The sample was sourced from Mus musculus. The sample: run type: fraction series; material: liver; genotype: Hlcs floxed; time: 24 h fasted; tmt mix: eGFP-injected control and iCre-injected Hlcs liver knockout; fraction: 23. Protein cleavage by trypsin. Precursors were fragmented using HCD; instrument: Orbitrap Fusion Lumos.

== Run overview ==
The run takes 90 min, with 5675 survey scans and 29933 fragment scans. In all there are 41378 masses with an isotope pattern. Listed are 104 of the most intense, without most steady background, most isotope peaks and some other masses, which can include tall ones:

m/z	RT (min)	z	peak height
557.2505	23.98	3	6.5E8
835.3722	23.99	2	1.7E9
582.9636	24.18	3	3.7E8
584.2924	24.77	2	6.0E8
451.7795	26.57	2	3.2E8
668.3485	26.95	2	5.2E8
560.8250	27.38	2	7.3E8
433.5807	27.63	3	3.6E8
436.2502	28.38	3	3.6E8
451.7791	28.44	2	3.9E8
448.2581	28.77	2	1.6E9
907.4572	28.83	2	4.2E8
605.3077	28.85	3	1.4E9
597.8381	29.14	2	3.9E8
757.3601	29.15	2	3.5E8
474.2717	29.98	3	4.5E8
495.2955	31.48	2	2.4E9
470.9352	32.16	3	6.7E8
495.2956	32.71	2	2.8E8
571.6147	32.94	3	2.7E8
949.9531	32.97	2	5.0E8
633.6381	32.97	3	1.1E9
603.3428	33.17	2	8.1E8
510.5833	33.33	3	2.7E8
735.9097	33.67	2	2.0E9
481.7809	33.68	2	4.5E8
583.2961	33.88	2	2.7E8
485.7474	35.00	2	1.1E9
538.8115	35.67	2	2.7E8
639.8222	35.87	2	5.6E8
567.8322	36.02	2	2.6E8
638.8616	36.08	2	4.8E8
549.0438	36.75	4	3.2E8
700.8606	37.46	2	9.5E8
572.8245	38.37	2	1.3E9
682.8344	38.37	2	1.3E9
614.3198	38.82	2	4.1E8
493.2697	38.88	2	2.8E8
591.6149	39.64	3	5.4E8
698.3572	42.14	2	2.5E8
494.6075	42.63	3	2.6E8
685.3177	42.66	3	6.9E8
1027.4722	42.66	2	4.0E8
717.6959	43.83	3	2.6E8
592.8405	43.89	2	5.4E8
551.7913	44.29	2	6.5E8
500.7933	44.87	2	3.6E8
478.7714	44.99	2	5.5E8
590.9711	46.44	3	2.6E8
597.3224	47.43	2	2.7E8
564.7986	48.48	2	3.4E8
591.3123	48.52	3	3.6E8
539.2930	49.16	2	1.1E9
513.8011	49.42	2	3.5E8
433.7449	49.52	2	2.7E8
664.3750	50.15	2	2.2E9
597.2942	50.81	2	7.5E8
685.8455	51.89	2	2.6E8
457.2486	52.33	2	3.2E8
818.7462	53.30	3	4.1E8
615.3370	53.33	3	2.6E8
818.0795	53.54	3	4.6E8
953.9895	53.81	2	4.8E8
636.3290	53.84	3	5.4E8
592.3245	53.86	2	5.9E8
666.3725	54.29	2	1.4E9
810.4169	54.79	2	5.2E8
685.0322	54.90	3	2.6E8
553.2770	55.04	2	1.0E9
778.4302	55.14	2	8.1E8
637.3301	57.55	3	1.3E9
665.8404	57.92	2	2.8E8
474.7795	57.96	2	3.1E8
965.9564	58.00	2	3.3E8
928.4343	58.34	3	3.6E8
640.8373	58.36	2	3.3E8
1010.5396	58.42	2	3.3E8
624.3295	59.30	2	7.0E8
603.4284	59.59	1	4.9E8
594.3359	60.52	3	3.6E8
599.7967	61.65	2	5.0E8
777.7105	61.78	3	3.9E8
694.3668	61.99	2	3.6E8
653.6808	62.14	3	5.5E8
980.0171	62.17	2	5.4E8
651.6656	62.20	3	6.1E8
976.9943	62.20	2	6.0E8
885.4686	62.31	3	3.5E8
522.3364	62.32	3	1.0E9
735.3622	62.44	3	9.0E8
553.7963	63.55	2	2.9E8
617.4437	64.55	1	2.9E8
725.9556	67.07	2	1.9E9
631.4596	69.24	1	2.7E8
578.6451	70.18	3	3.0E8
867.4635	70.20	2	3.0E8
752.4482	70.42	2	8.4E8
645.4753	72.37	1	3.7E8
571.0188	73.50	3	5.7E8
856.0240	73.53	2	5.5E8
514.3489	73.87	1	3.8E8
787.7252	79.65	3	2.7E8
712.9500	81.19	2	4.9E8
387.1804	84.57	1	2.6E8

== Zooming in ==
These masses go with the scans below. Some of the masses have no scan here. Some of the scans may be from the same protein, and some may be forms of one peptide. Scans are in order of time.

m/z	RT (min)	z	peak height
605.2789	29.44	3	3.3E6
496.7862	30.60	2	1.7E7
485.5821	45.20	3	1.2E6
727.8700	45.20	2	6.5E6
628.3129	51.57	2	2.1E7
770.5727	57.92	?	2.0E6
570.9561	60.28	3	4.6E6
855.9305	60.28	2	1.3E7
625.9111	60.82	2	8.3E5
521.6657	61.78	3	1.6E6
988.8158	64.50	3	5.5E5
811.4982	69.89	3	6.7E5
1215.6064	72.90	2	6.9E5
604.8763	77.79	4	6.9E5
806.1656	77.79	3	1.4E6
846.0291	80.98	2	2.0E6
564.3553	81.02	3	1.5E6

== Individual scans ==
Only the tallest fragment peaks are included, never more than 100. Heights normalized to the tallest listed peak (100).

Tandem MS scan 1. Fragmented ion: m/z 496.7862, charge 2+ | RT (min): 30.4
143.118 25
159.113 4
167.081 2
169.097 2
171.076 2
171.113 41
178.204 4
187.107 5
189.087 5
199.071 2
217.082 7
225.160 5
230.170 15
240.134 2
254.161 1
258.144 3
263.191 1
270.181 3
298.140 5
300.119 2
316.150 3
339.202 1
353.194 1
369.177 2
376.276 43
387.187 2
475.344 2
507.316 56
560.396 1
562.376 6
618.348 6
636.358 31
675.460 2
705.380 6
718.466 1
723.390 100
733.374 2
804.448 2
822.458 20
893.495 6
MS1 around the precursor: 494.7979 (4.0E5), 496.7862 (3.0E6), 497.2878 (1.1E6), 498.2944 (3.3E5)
Peptide: VAVSEMK(tmt) [0.99]
Protein: Cytoplasmic aconitate hydratase (Aco1, P28271)
Fragment assignments: 723.39: y4, 507.32: y2, 376.28: y1, 171.11: b2, 636.36: y3, 143.12: a2, 822.46: y5, 230.17: intact tag, 217.08: int. SE, 618.35: y3-H2O, 705.38: y4-H2O, 893.50: y6, 189.09: int. SE-CO, 187.11: int. VS, 298.14: int. VSE-H2O, 159.11: int. VS-CO, 258.14: int. AVS, 316.15: int. VSE, 270.18: b3, 169.10: int. VS-H2O, 199.07: int. SE-H2O, 804.45: y5-H2O, 387.19: int. AVSE, 240.13: int. AVS-H2O, 339.20: b4-H2O, 353.19: y4-H2O++

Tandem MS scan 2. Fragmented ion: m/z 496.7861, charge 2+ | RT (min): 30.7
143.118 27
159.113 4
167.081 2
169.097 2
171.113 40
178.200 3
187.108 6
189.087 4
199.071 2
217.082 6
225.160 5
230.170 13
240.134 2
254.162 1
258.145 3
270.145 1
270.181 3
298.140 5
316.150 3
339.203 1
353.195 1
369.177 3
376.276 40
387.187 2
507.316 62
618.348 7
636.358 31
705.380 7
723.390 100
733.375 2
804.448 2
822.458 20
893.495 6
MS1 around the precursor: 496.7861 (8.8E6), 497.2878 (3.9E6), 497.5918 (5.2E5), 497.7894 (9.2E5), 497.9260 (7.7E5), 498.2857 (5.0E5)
The same precursor as scan 1 and at about the same time. The peaks in common include that scan's b2, b3, y1, y2, y3, y4, y5 and y6.
Peptide: VAVSEMK(tmt) [0.99]
Protein: Cytoplasmic aconitate hydratase (Aco1, P28271)
Fragment assignments: 723.39: y4, 507.32: y2, 376.28: y1, 171.11: b2, 636.36: y3, 143.12: a2, 822.46: y5, 230.17: intact tag, 705.38: y4-H2O, 618.35: y3-H2O, 893.50: y6, 217.08: int. SE, 187.11: int. VS, 298.14: int. VSE-H2O, 189.09: int. SE-CO, 159.11: int. VS-CO, 270.18: b3, 316.15: int. VSE, 258.15: int. AVS, 240.13: int. AVS-H2O, 169.10: int. VS-H2O, 804.45: y5-H2O, 199.07: int. SE-H2O, 387.19: int. AVSE, 353.20: y4-H2O++, 339.20: b4-H2O

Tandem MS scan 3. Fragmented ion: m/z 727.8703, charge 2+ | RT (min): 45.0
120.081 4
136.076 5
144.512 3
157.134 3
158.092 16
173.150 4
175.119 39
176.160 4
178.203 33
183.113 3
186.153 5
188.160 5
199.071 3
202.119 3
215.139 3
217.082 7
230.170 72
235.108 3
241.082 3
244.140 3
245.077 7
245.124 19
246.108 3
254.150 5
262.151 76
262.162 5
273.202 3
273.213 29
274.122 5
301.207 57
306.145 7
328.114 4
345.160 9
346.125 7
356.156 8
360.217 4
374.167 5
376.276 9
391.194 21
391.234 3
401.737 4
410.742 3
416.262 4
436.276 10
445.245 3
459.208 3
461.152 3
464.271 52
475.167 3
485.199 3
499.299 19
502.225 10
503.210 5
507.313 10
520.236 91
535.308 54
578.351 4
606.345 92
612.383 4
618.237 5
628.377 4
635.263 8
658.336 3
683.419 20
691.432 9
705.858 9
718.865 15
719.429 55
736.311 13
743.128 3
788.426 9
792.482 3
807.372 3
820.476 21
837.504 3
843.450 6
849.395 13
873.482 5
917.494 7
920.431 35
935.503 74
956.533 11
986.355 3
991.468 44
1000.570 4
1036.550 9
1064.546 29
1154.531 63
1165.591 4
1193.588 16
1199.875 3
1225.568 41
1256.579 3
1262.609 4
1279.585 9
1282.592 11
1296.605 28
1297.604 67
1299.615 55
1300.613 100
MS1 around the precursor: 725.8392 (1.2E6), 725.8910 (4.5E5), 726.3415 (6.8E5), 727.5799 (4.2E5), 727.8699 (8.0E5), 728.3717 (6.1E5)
Peptide: (tmt)-AYAALTDEESR [0.99]
Protein: Translocation protein SEC63 homolog (Sec63, Q8VHE0)
Fragment assignments: 606.35: b4, 520.24: y4, 262.15: y2, 935.50: b7, 230.17: intact tag, 1154.53: y10, 301.21: b1, 719.43: b5, 535.31: b3, 464.27: b2, 991.47: y9, 175.12: y1, 920.43: y8, 273.21: a1, 1064.55: b8, 391.19: y3, 820.48: b6, 245.12: y2-NH3, 158.09: y1-NH3, 1193.59: b9, 718.87: p-H2O++, 736.31: y6, 849.40: y7, 436.28: a2, 502.23: y4-H2O, 507.31: a3, 691.43: a5, 1036.55: a8, 635.26: y5, 917.49: b7-H2O, 306.15: int. YAA, 245.08: int. DE, 346.13: int. TDE, 217.08: int. TD, 136.08: Imm-Y, 374.17: y3-NH3, 618.24: y5-NH3, 503.21: y4-NH3, 578.35: a4, 328.11: int. TDE-H2O, 1165.59: a9, 1262.61: b10-H2O, 475.17: int. TDEE, 459.21: int. LTDE, 792.48: a6, 244.14: y2-H2O, 215.14: int. LT, 199.07: int. TD-H2O, 235.11: int. YA, 461.15: int. DEES

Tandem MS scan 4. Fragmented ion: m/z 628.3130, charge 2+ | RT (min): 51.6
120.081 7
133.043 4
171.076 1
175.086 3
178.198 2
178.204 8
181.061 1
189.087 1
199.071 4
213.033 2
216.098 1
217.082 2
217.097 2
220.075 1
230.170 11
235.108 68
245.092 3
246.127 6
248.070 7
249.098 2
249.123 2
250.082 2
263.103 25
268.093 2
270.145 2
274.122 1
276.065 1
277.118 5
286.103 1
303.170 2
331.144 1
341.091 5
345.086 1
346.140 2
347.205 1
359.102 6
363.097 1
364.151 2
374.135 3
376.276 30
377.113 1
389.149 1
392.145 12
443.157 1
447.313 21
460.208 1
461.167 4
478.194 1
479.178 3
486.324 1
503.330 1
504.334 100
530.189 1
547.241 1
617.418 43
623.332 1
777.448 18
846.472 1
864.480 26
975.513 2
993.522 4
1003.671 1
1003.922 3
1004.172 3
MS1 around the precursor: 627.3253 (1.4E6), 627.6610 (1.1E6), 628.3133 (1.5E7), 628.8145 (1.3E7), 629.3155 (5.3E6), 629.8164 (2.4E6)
Peptide: DFESC(cam)LGAK(tmt) [0.99]
Protein: Cytoplasmic aconitate hydratase (Aco1, P28271)
Fragment assignments: 504.33: y3, 235.11: a2, 617.42: y4, 376.28: y1, 864.48: y6, 263.10: b2, 447.31: y2, 777.45: y5, 392.15: b3, 230.17: intact tag, 248.07: int. SC(cam), 120.08: Imm-F, 246.13: int. C(cam)L-CO, 359.10: int. ESC(cam)-H2O, 277.12: int. FE, 993.52: y7, 133.04: Imm-C(cam), 461.17: b4-H2O, 199.07: int. ES-H2O, 374.14: b3-H2O, 245.09: b2-H2O, 479.18: b4, 217.08: int. ES, 364.15: a3, 249.12: int. FE-CO, 975.51: y7-H2O, 377.11: int. ESC(cam), 274.12: int. C(cam)L, 486.32: y3-H2O, 331.14: int. C(cam)LG, 220.08: int. SC(cam)-CO, 846.47: y6-H2O, 189.09: int. ES-CO

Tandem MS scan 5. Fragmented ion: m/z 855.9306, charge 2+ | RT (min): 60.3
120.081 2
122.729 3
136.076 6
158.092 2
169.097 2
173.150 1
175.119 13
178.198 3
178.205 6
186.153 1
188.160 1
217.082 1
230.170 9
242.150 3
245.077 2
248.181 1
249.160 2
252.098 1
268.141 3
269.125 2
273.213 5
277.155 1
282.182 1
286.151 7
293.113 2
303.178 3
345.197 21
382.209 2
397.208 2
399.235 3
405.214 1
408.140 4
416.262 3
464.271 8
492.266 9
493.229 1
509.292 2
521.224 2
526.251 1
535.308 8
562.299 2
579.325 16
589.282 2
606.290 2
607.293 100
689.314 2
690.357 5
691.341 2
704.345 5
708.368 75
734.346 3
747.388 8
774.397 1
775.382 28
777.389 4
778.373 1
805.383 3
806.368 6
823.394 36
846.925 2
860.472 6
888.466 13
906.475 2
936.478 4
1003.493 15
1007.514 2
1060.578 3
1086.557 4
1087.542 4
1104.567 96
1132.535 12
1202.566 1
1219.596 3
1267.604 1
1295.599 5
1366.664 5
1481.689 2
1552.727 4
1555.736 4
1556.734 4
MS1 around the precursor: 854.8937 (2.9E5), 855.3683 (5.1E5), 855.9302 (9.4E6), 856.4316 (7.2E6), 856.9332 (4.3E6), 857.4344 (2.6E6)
Peptide: (tmt)-DFDPAIN(deam)EYLQR [0.99]
Protein: Fructose-1,6-bisphosphatase 1 (Fbp1, Q9QXD6)
Fragment assignments: 607.29: b3, 1104.57: y9, 708.37: y5, 823.39: y6, 775.38: b5, 345.20: b1, 579.33: y4, 1003.49: b7, 175.12: y1, 888.47: b6, 1132.54: b8, 230.17: intact tag, 492.27: b2, 747.39: a5, 464.27: a2, 286.15: y2-NH3, 806.37: y6-NH3, 860.47: a6, 136.08: Imm-Y, 704.35: b4, 1366.66: y11, 1295.60: b9, 690.36: y5-H2O, 1087.54: y9-NH3, 1086.56: y9-H2O, 936.48: y7, 408.14: int. N(deam)EY, 303.18: y2, 1219.60: y10, 242.15: int. LQ, 416.26: y3, 805.38: y6-H2O, 399.24: y3-NH3, 521.22: int. IN(deam)EY, 158.09: y1-NH3, 245.08: int. N(deam)E, 293.11: int. EY, 1007.51: y8, 589.28: b3-H2O, 397.21: int. DPAI, 691.34: y5-NH3, 562.30: y4-NH3, 846.93: p-H2O++, 249.16: int. YL-CO, 689.31: int. PAIN(deam)EY, 169.10: int. PA, 120.08: Imm-F, 526.25: int. PAIN(deam)E, 1267.60: a9, 217.08: int. N(deam)E-CO, 282.18: int. PAI, 277.16: int. YL, 405.21: int. YLQ, 1202.57: y10-NH3

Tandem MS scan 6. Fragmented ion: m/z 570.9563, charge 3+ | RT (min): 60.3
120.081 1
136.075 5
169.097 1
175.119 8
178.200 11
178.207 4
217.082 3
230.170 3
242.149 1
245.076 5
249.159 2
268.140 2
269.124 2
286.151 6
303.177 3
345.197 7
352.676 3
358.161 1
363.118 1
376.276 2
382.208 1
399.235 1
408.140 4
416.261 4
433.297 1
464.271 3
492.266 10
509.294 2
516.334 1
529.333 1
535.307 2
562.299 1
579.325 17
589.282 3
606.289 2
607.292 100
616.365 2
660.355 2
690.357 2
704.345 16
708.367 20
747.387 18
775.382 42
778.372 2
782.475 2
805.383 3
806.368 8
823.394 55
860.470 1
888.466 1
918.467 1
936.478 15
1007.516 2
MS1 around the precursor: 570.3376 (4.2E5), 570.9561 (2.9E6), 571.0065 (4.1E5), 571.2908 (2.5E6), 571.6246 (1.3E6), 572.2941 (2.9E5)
Same neutral mass as scan 5, in a different charge state and at about the same time. The peaks in common include scan 5's y1, y2, y3, y4, y5, y6, y7 and y8.
Peptide: (tmt)-DFDPAIN(deam)EYLQR [0.99]
Protein: Fructose-1,6-bisphosphatase 1 (Fbp1, Q9QXD6)
Fragment assignments: 607.29: b3, 823.39: y6, 775.38: b5, 708.37: y5, 747.39: a5, 579.33: y4, 704.35: b4, 936.48: y7, 492.27: b2, 175.12: y1, 806.37: y6-NH3, 345.20: b1, 286.15: y2-NH3, 136.08: Imm-Y, 245.08: int. N(deam)E, 416.26: y3, 408.14: int. N(deam)EY, 230.17: intact tag, 303.18: y2, 589.28: b3-H2O, 217.08: int. N(deam)E-CO, 464.27: a2, 805.38: y6-H2O, 690.36: y5-H2O, 1007.52: y8, 562.30: y4-NH3, 399.24: y3-NH3, 860.47: a6, 169.10: int. PA, 242.15: int. LQ, 120.08: Imm-F, 918.47: y7-H2O, 358.16: int. IN(deam)E, 888.47: b6

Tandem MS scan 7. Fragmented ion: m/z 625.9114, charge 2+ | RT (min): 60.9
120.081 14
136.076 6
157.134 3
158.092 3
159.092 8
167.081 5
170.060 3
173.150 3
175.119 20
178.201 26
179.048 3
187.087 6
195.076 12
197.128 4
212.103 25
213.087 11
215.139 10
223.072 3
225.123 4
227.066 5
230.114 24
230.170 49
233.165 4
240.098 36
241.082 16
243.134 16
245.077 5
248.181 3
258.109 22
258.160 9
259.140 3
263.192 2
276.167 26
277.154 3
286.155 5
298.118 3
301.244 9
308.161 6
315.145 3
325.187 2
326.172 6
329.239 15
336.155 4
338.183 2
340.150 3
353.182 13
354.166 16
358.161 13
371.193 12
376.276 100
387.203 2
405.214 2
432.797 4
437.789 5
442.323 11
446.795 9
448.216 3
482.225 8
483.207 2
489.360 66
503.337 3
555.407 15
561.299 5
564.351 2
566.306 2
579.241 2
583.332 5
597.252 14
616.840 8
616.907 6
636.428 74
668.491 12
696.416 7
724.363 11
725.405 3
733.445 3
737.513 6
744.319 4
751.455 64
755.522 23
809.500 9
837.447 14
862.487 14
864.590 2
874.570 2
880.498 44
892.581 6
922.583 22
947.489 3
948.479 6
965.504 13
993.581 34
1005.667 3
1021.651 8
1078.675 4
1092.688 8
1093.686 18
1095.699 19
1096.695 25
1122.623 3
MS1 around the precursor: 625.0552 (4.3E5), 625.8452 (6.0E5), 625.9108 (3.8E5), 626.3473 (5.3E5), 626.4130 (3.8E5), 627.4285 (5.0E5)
Peptide: (tmt)-VLLLSHLAR [0.99]
Protein: Translocation protein SEC63 homolog (Sec63, Q8VHE0)
Fragment assignments: 230.17: intact tag, 755.52: b5, 922.58: y8, 175.12: y1, 329.24: b1, 555.41: b3, 668.49: b4, 442.32: b2, 809.50: y7, 446.80: b6++, 301.24: a1, 696.42: y6, 892.58: b6, 737.51: b5-H2O, 616.91: p-H2O++, 583.33: y5, 437.79: b6-H2O++, 158.09: y1-NH3, 503.34: b7++, 1005.67: b7, 874.57: b6-H2O, 864.59: a6, 566.31: y5-NH3

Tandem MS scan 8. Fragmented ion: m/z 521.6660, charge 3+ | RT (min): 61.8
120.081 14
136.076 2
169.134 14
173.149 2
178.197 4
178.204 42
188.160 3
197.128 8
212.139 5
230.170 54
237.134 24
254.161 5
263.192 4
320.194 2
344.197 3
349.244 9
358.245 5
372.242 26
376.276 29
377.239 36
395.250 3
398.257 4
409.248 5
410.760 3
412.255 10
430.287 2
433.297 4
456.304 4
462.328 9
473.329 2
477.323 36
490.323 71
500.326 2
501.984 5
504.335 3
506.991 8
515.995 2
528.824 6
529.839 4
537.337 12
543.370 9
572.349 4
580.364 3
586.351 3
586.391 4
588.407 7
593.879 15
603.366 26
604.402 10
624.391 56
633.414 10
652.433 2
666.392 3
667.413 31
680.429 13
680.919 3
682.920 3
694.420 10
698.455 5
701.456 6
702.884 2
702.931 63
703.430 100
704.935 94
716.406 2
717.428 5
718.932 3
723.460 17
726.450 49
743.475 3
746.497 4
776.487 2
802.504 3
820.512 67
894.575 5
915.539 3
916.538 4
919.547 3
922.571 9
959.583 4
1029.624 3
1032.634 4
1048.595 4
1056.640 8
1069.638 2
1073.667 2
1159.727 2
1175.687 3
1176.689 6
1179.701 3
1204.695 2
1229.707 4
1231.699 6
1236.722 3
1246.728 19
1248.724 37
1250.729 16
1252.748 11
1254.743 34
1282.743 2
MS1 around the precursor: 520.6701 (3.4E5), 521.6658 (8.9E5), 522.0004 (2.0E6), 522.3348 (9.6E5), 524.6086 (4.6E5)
Peptide: (tmt)-FLPRPVFTK(tmt) [0.99]
Protein: Glutathione S-transferase Mu 3 (Gstm3, P19639)
Fragment assignments: 490.32: b2, 820.51: y5, 624.39: y3, 230.17: intact tag, 726.45: b4-NH3, 377.24: b1, 477.32: y2, 376.28: y1, 372.24: b4++, 723.46: y4, 593.88: y8++, 120.08: Imm-F, 537.34: y7++, 412.26: b5-NH3++, 462.33: a2, 922.57: b6-NH3, 349.24: a1, 1056.64: y7-NH3, 528.82: y7-NH3++, 959.58: y6-NH3, 802.50: y5-H2O, 344.20: int. PVF, 743.48: b4, 410.76: y5++, 1073.67: y7, 516.00: p-NH3+++, 1069.64: b7-NH3

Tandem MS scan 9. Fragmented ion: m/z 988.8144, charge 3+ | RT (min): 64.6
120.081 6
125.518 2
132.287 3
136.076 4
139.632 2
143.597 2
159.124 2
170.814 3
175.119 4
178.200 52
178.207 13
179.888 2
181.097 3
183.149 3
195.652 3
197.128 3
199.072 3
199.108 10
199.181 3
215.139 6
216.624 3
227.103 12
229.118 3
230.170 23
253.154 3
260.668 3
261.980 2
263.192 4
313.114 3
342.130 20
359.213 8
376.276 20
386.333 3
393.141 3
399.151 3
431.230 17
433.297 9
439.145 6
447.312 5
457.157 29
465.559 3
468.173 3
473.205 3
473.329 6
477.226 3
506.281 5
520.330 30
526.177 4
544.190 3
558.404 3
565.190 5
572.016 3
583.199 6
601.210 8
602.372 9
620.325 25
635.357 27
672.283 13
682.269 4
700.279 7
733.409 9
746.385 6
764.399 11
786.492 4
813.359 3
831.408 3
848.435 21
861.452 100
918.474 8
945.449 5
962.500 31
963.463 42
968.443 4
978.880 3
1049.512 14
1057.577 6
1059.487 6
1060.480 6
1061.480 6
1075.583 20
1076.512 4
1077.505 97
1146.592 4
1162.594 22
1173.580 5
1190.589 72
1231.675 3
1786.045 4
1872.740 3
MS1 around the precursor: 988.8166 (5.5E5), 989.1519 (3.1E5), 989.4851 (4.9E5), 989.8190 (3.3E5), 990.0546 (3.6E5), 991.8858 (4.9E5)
Peptide: (tmt)-EFNLDDNIPEDDSGVLTPEDSGK(tmt) [0.99]
Protein: SAM and SH3 domain-containing protein 3 (Sash3, Q8K352)
Fragment assignments: 861.45: y6, 1077.51: b7, 1190.59: b8, 963.46: b6, 962.50: y7, 520.33: y3, 457.16: int. PEDD, 635.36: y4, 620.33: b3, 230.17: intact tag, 1162.59: a8, 848.44: b5, 1075.58: y8, 342.13: int. PED, 376.28: y1, 431.23: y6++, 1049.51: a7, 227.10: int. PE, 764.40: y5, 199.11: int. TP, 433.30: y2, 733.41: b4, 601.21: int. PEDDSG, 359.21: b1, 1057.58: y8-H2O, 1061.48: b7-NH3 13C, 215.14: int. LT, 1060.48: b7-NH3, 1059.49: b7-H2O, 120.08: Imm-F, 746.39: y5-H2O, 506.28: b2, 945.45: b6-H2O, 1231.68: y10, 229.12: int. LD, 831.41: b5-NH3, 197.13: int. LT-H2O, 544.19: int. PEDDS, 260.67: y3++, 181.10: int. TP-H2O

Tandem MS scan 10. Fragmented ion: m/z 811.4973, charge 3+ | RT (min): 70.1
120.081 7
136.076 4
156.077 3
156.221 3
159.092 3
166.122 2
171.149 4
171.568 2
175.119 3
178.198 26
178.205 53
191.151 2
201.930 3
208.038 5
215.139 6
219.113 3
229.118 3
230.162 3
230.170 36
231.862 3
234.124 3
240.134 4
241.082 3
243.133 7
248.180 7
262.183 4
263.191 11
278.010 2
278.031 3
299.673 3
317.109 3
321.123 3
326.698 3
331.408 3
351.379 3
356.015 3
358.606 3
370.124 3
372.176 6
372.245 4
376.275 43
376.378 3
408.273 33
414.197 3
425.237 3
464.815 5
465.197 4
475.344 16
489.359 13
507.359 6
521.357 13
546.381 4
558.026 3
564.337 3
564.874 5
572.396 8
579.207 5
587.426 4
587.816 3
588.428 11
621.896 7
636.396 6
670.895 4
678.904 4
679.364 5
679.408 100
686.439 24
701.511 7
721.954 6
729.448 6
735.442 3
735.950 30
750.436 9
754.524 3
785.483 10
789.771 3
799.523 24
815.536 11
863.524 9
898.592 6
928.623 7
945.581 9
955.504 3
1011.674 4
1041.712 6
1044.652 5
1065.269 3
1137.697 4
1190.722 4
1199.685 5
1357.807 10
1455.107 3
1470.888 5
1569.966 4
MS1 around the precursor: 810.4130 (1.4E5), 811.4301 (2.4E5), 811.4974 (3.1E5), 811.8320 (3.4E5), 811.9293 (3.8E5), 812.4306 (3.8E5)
Peptide: (tmt)-K(tmt)LDILSNDLVINM(ox)LK(tmt) [0.99]
Protein: Fructose-1,6-bisphosphatase 1 (Fbp1, Q9QXD6)
Fragment assignments: 679.41: b8++, 376.28: y1, 230.17: intact tag, 408.27: b3++, 735.95: b9++, 686.44: y4-CH4SO, 799.52: y5-CH4SO, 521.36: b5++, 489.36: y2, 815.54: b3, 1357.81: b8, 785.48: b10++, 863.52: y5, 750.44: y4, 572.40: y3-CH4SO, 621.90: b7++, 928.62: b4, 1041.71: b5, 898.59: y6-CH4SO, 636.40: y3, 564.87: b6++, 1470.89: b9, 464.82: b4++, 670.90: b8-NH3++, 587.43: b1, 1569.97: b10, 1011.67: y7-CH4SO, 229.12: int. LD, 317.11: int. SND

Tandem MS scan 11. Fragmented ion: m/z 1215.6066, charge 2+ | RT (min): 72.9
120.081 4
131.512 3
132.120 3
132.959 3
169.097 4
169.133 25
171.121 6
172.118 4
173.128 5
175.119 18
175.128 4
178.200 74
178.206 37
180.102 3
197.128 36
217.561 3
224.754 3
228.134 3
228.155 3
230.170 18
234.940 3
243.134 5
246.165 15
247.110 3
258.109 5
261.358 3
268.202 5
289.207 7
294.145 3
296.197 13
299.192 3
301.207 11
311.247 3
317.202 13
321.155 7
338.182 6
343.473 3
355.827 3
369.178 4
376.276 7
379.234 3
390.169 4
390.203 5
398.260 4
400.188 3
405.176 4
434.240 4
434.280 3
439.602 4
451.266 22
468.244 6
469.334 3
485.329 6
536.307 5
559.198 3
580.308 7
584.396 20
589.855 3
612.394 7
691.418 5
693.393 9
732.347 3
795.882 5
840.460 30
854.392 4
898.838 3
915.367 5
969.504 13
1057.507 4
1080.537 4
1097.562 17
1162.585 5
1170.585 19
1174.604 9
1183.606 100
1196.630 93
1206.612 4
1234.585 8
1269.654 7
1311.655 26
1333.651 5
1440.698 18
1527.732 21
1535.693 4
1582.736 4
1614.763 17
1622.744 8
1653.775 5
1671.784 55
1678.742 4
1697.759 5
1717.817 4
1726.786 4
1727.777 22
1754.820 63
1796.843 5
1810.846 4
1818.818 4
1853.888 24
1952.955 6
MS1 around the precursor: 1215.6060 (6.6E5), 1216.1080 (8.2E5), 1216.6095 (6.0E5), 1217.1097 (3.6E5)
Peptide: (tmt)-AP(ox)VVM(ox)GSSEDVQEFLEIYR [0.40]
Protein: Fructose-1,6-bisphosphatase 1 (Fbp1, Q9QXD6), if the peptide is right
Fragment assignments: 1183.61: p-CH4SO++, 1196.63: y9, 1754.82: y15-CH4SO, 1671.78: y14, 840.46: y6, 1311.66: y10, 1853.89: y16-CH4SO, 451.27: y3, 1527.73: y12, 584.40: a4, 1170.59: b10-CH4SO, 1440.70: y11, 175.12: y1, 230.17: intact tag, 1097.56: y8, 1614.76: y13, 969.50: y7, 301.21: b1, 693.39: y5, 1234.59: b10, 321.16: y2-NH3, 612.39: b4, 1269.65: b11-CH4SO, 580.31: y4, 1952.96: y17-CH4SO, 485.33: a3, 338.18: y2, 390.20: int. EFL, 1653.78: y14-H2O, 1333.65: b11, 120.08: Imm-F, 405.18: int. QEF, 434.24: y3-NH3, 1818.82: y15, 1080.54: y8-NH3

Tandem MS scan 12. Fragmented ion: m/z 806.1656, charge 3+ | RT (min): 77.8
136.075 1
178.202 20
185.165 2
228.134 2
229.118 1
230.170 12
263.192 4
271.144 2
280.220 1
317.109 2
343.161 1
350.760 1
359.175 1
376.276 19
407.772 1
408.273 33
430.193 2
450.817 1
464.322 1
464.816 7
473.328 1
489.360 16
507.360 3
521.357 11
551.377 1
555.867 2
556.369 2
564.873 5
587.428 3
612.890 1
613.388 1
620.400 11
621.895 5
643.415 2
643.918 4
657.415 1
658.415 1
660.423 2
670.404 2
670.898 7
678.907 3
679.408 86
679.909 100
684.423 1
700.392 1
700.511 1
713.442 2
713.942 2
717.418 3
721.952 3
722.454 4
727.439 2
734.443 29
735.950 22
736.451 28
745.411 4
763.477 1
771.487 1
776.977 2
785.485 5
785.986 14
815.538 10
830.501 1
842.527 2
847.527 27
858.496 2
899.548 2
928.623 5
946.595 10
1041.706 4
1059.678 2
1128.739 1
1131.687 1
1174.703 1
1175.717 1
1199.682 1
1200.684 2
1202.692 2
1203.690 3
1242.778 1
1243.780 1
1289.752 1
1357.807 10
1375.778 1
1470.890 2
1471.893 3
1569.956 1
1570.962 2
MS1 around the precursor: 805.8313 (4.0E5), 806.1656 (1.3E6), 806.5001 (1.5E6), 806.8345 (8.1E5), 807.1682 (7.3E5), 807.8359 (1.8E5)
Compared with scan 10, the neutral mass is about 16.00 Da lighter. Shared peaks include scan 10's b8, b8++, b9, b9++, b10, b10++, y1 and y2. Moved by the same mass: that scan's y3 to 620.40, y4 to 734.44, y5 to 847.53.
Peptide: (tmt)-K(tmt)LDILSNDLVINMLK(tmt) [0.99]
Protein: Fructose-1,6-bisphosphatase 1 (Fbp1, Q9QXD6)
Fragment assignments: 679.91: b8++ 13C, 679.41: b8++, 408.27: b3++, 734.44: y4, 736.45: b9++ 13C, 847.53: y5, 735.95: b9++, 376.28: y1, 489.36: y2, 230.17: intact tag, 620.40: y3, 521.36: b5++, 1357.81: b8, 946.60: y6, 815.54: b3, 670.90: b8-NH3++, 464.82: b4++, 621.90: b7++, 564.87: b6++, 785.49: b10++, 928.62: b4, 1041.71: b5, 1471.89: b9 13C, 587.43: b1, 717.42: y4-NH3, 228.13: int. IN, 727.44: b9-NH3++, 1470.89: b9, 1570.96: b10 13C, 1059.68: y7, 556.37: b6-H2O++ 13C, 317.11: int. SND, 670.40: b8-H2O++, 555.87: b6-H2O++, 430.19: int. LSND, 776.98: b10-NH3++, 830.50: y5-NH3, 1375.78: y10, 1569.96: b10, 700.51: b2, 1128.74: b6, 1243.78: b7 13C, 229.12: int. LD, 350.76: b2++, 1242.78: b7, 359.18: int. INM, 343.16: int. NDL, 1175.72: y8 13C, 613.39: b7-H2O++ 13C, 1174.70: y8, 612.89: b7-H2O++

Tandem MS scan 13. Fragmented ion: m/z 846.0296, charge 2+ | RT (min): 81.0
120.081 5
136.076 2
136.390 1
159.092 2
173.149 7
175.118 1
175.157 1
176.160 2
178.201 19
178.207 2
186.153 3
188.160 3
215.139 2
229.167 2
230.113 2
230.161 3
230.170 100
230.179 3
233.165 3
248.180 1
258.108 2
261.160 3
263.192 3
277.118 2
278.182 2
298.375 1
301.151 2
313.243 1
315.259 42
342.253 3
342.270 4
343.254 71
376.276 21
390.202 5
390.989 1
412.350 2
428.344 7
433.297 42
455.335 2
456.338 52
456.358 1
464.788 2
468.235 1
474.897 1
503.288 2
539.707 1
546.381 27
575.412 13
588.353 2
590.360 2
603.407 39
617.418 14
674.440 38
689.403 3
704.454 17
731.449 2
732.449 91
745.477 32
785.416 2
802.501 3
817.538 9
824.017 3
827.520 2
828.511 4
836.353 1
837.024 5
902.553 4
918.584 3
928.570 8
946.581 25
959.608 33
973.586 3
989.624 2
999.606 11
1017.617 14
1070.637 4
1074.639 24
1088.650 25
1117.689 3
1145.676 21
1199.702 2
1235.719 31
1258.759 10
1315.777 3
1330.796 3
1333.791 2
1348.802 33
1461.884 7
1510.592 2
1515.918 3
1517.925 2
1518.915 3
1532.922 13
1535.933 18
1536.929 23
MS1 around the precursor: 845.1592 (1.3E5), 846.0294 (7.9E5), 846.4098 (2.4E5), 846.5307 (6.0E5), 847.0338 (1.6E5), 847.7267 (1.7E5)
Peptide: (tmt)-ILFEITAGALGK(tmt) [0.99]
Protein: Charged multivesicular body protein 3 (Chmp3, Q9CQ10)
Fragment assignments: 230.17: intact tag, 732.45: b4, 343.25: b1, 456.34: b2, 315.26: a1, 433.30: y2, 603.41: b3, 674.44: y5, 1348.80: y11, 959.61: y8, 745.48: y6, 1235.72: y10, 546.38: y3, 946.58: b6, 1088.65: y9, 1074.64: b8, 1145.68: b9, 376.28: y1, 704.45: a4, 1017.62: b7, 617.42: y4, 575.41: a3, 999.61: b7-H2O, 1258.76: b10, 928.57: b6-H2O, 428.34: a2, 390.20: int. LFE, 837.02: p-H2O++, 120.08: Imm-F, 828.51: y7-H2O, 1070.64: y9-H2O, 1315.78: b11, 1117.69: a9, 1330.80: y11-H2O, 233.17: int. LF-CO, 261.16: int. LF, 918.58: a6, 277.12: int. FE, 301.15: int. TAGA, 230.11: int. TAG, 989.62: a7, 215.14: int. IT, 503.29: int. LFEI, 827.52: b5-H2O

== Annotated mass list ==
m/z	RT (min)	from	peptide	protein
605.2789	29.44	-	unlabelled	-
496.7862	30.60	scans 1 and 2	VAVSEMK(tmt)	Aco1
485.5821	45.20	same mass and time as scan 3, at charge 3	(tmt)-AYAALTDEESR	Sec63
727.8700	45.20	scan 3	(tmt)-AYAALTDEESR	Sec63
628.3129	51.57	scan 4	DFESC(cam)LGAK(tmt)	Aco1
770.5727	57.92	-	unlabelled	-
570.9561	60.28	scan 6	(tmt)-DFDPAIN(deam)EYLQR	Fbp1
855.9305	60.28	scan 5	(tmt)-DFDPAIN(deam)EYLQR	Fbp1
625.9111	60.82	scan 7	(tmt)-VLLLSHLAR	Sec63
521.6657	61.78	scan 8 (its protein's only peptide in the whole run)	(tmt)-FLPRPVFTK(tmt)	Gstm3 (rests on one peptide)
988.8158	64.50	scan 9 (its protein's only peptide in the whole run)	(tmt)-EFNLDDNIPEDDSGVLTPEDSGK(tmt)	Sash3 (rests on one peptide)
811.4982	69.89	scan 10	(tmt)-K(tmt)LDILSNDLVINM(ox)LK(tmt)	Fbp1
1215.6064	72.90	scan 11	(tmt)-AP(ox)VVM(ox)GSSEDVQEFLEIYR (only a guess)	Fbp1, if the peptide is right
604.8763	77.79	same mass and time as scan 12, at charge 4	(tmt)-K(tmt)LDILSNDLVINMLK(tmt)	Fbp1
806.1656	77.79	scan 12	(tmt)-K(tmt)LDILSNDLVINMLK(tmt)	Fbp1
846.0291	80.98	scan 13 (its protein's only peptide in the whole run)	(tmt)-ILFEITAGALGK(tmt)	Chmp3 (rests on one peptide)
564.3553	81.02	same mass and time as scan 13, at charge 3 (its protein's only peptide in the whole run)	(tmt)-ILFEITAGALGK(tmt)	Chmp3 (rests on one peptide)

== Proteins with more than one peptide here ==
- Scans 1, 2 and 4: 2 peptides of Cytoplasmic aconitate hydratase (Aco1, P28271). These scans cover residues 380-386 and 388-396 of its 889 residues.
- Scans 3 and 7: 2 peptides of Translocation protein SEC63 homolog (Sec63, Q8VHE0). These scans cover residues 148-158 and 303-311 of its 760 residues.
- Scans 5, 6, 10 and 12: 2 peptides of Fructose-1,6-bisphosphatase 1 (Fbp1, Q9QXD6). These scans cover residues 73-87 and 219-230 of its 338 residues. Scan 11 may belong here too.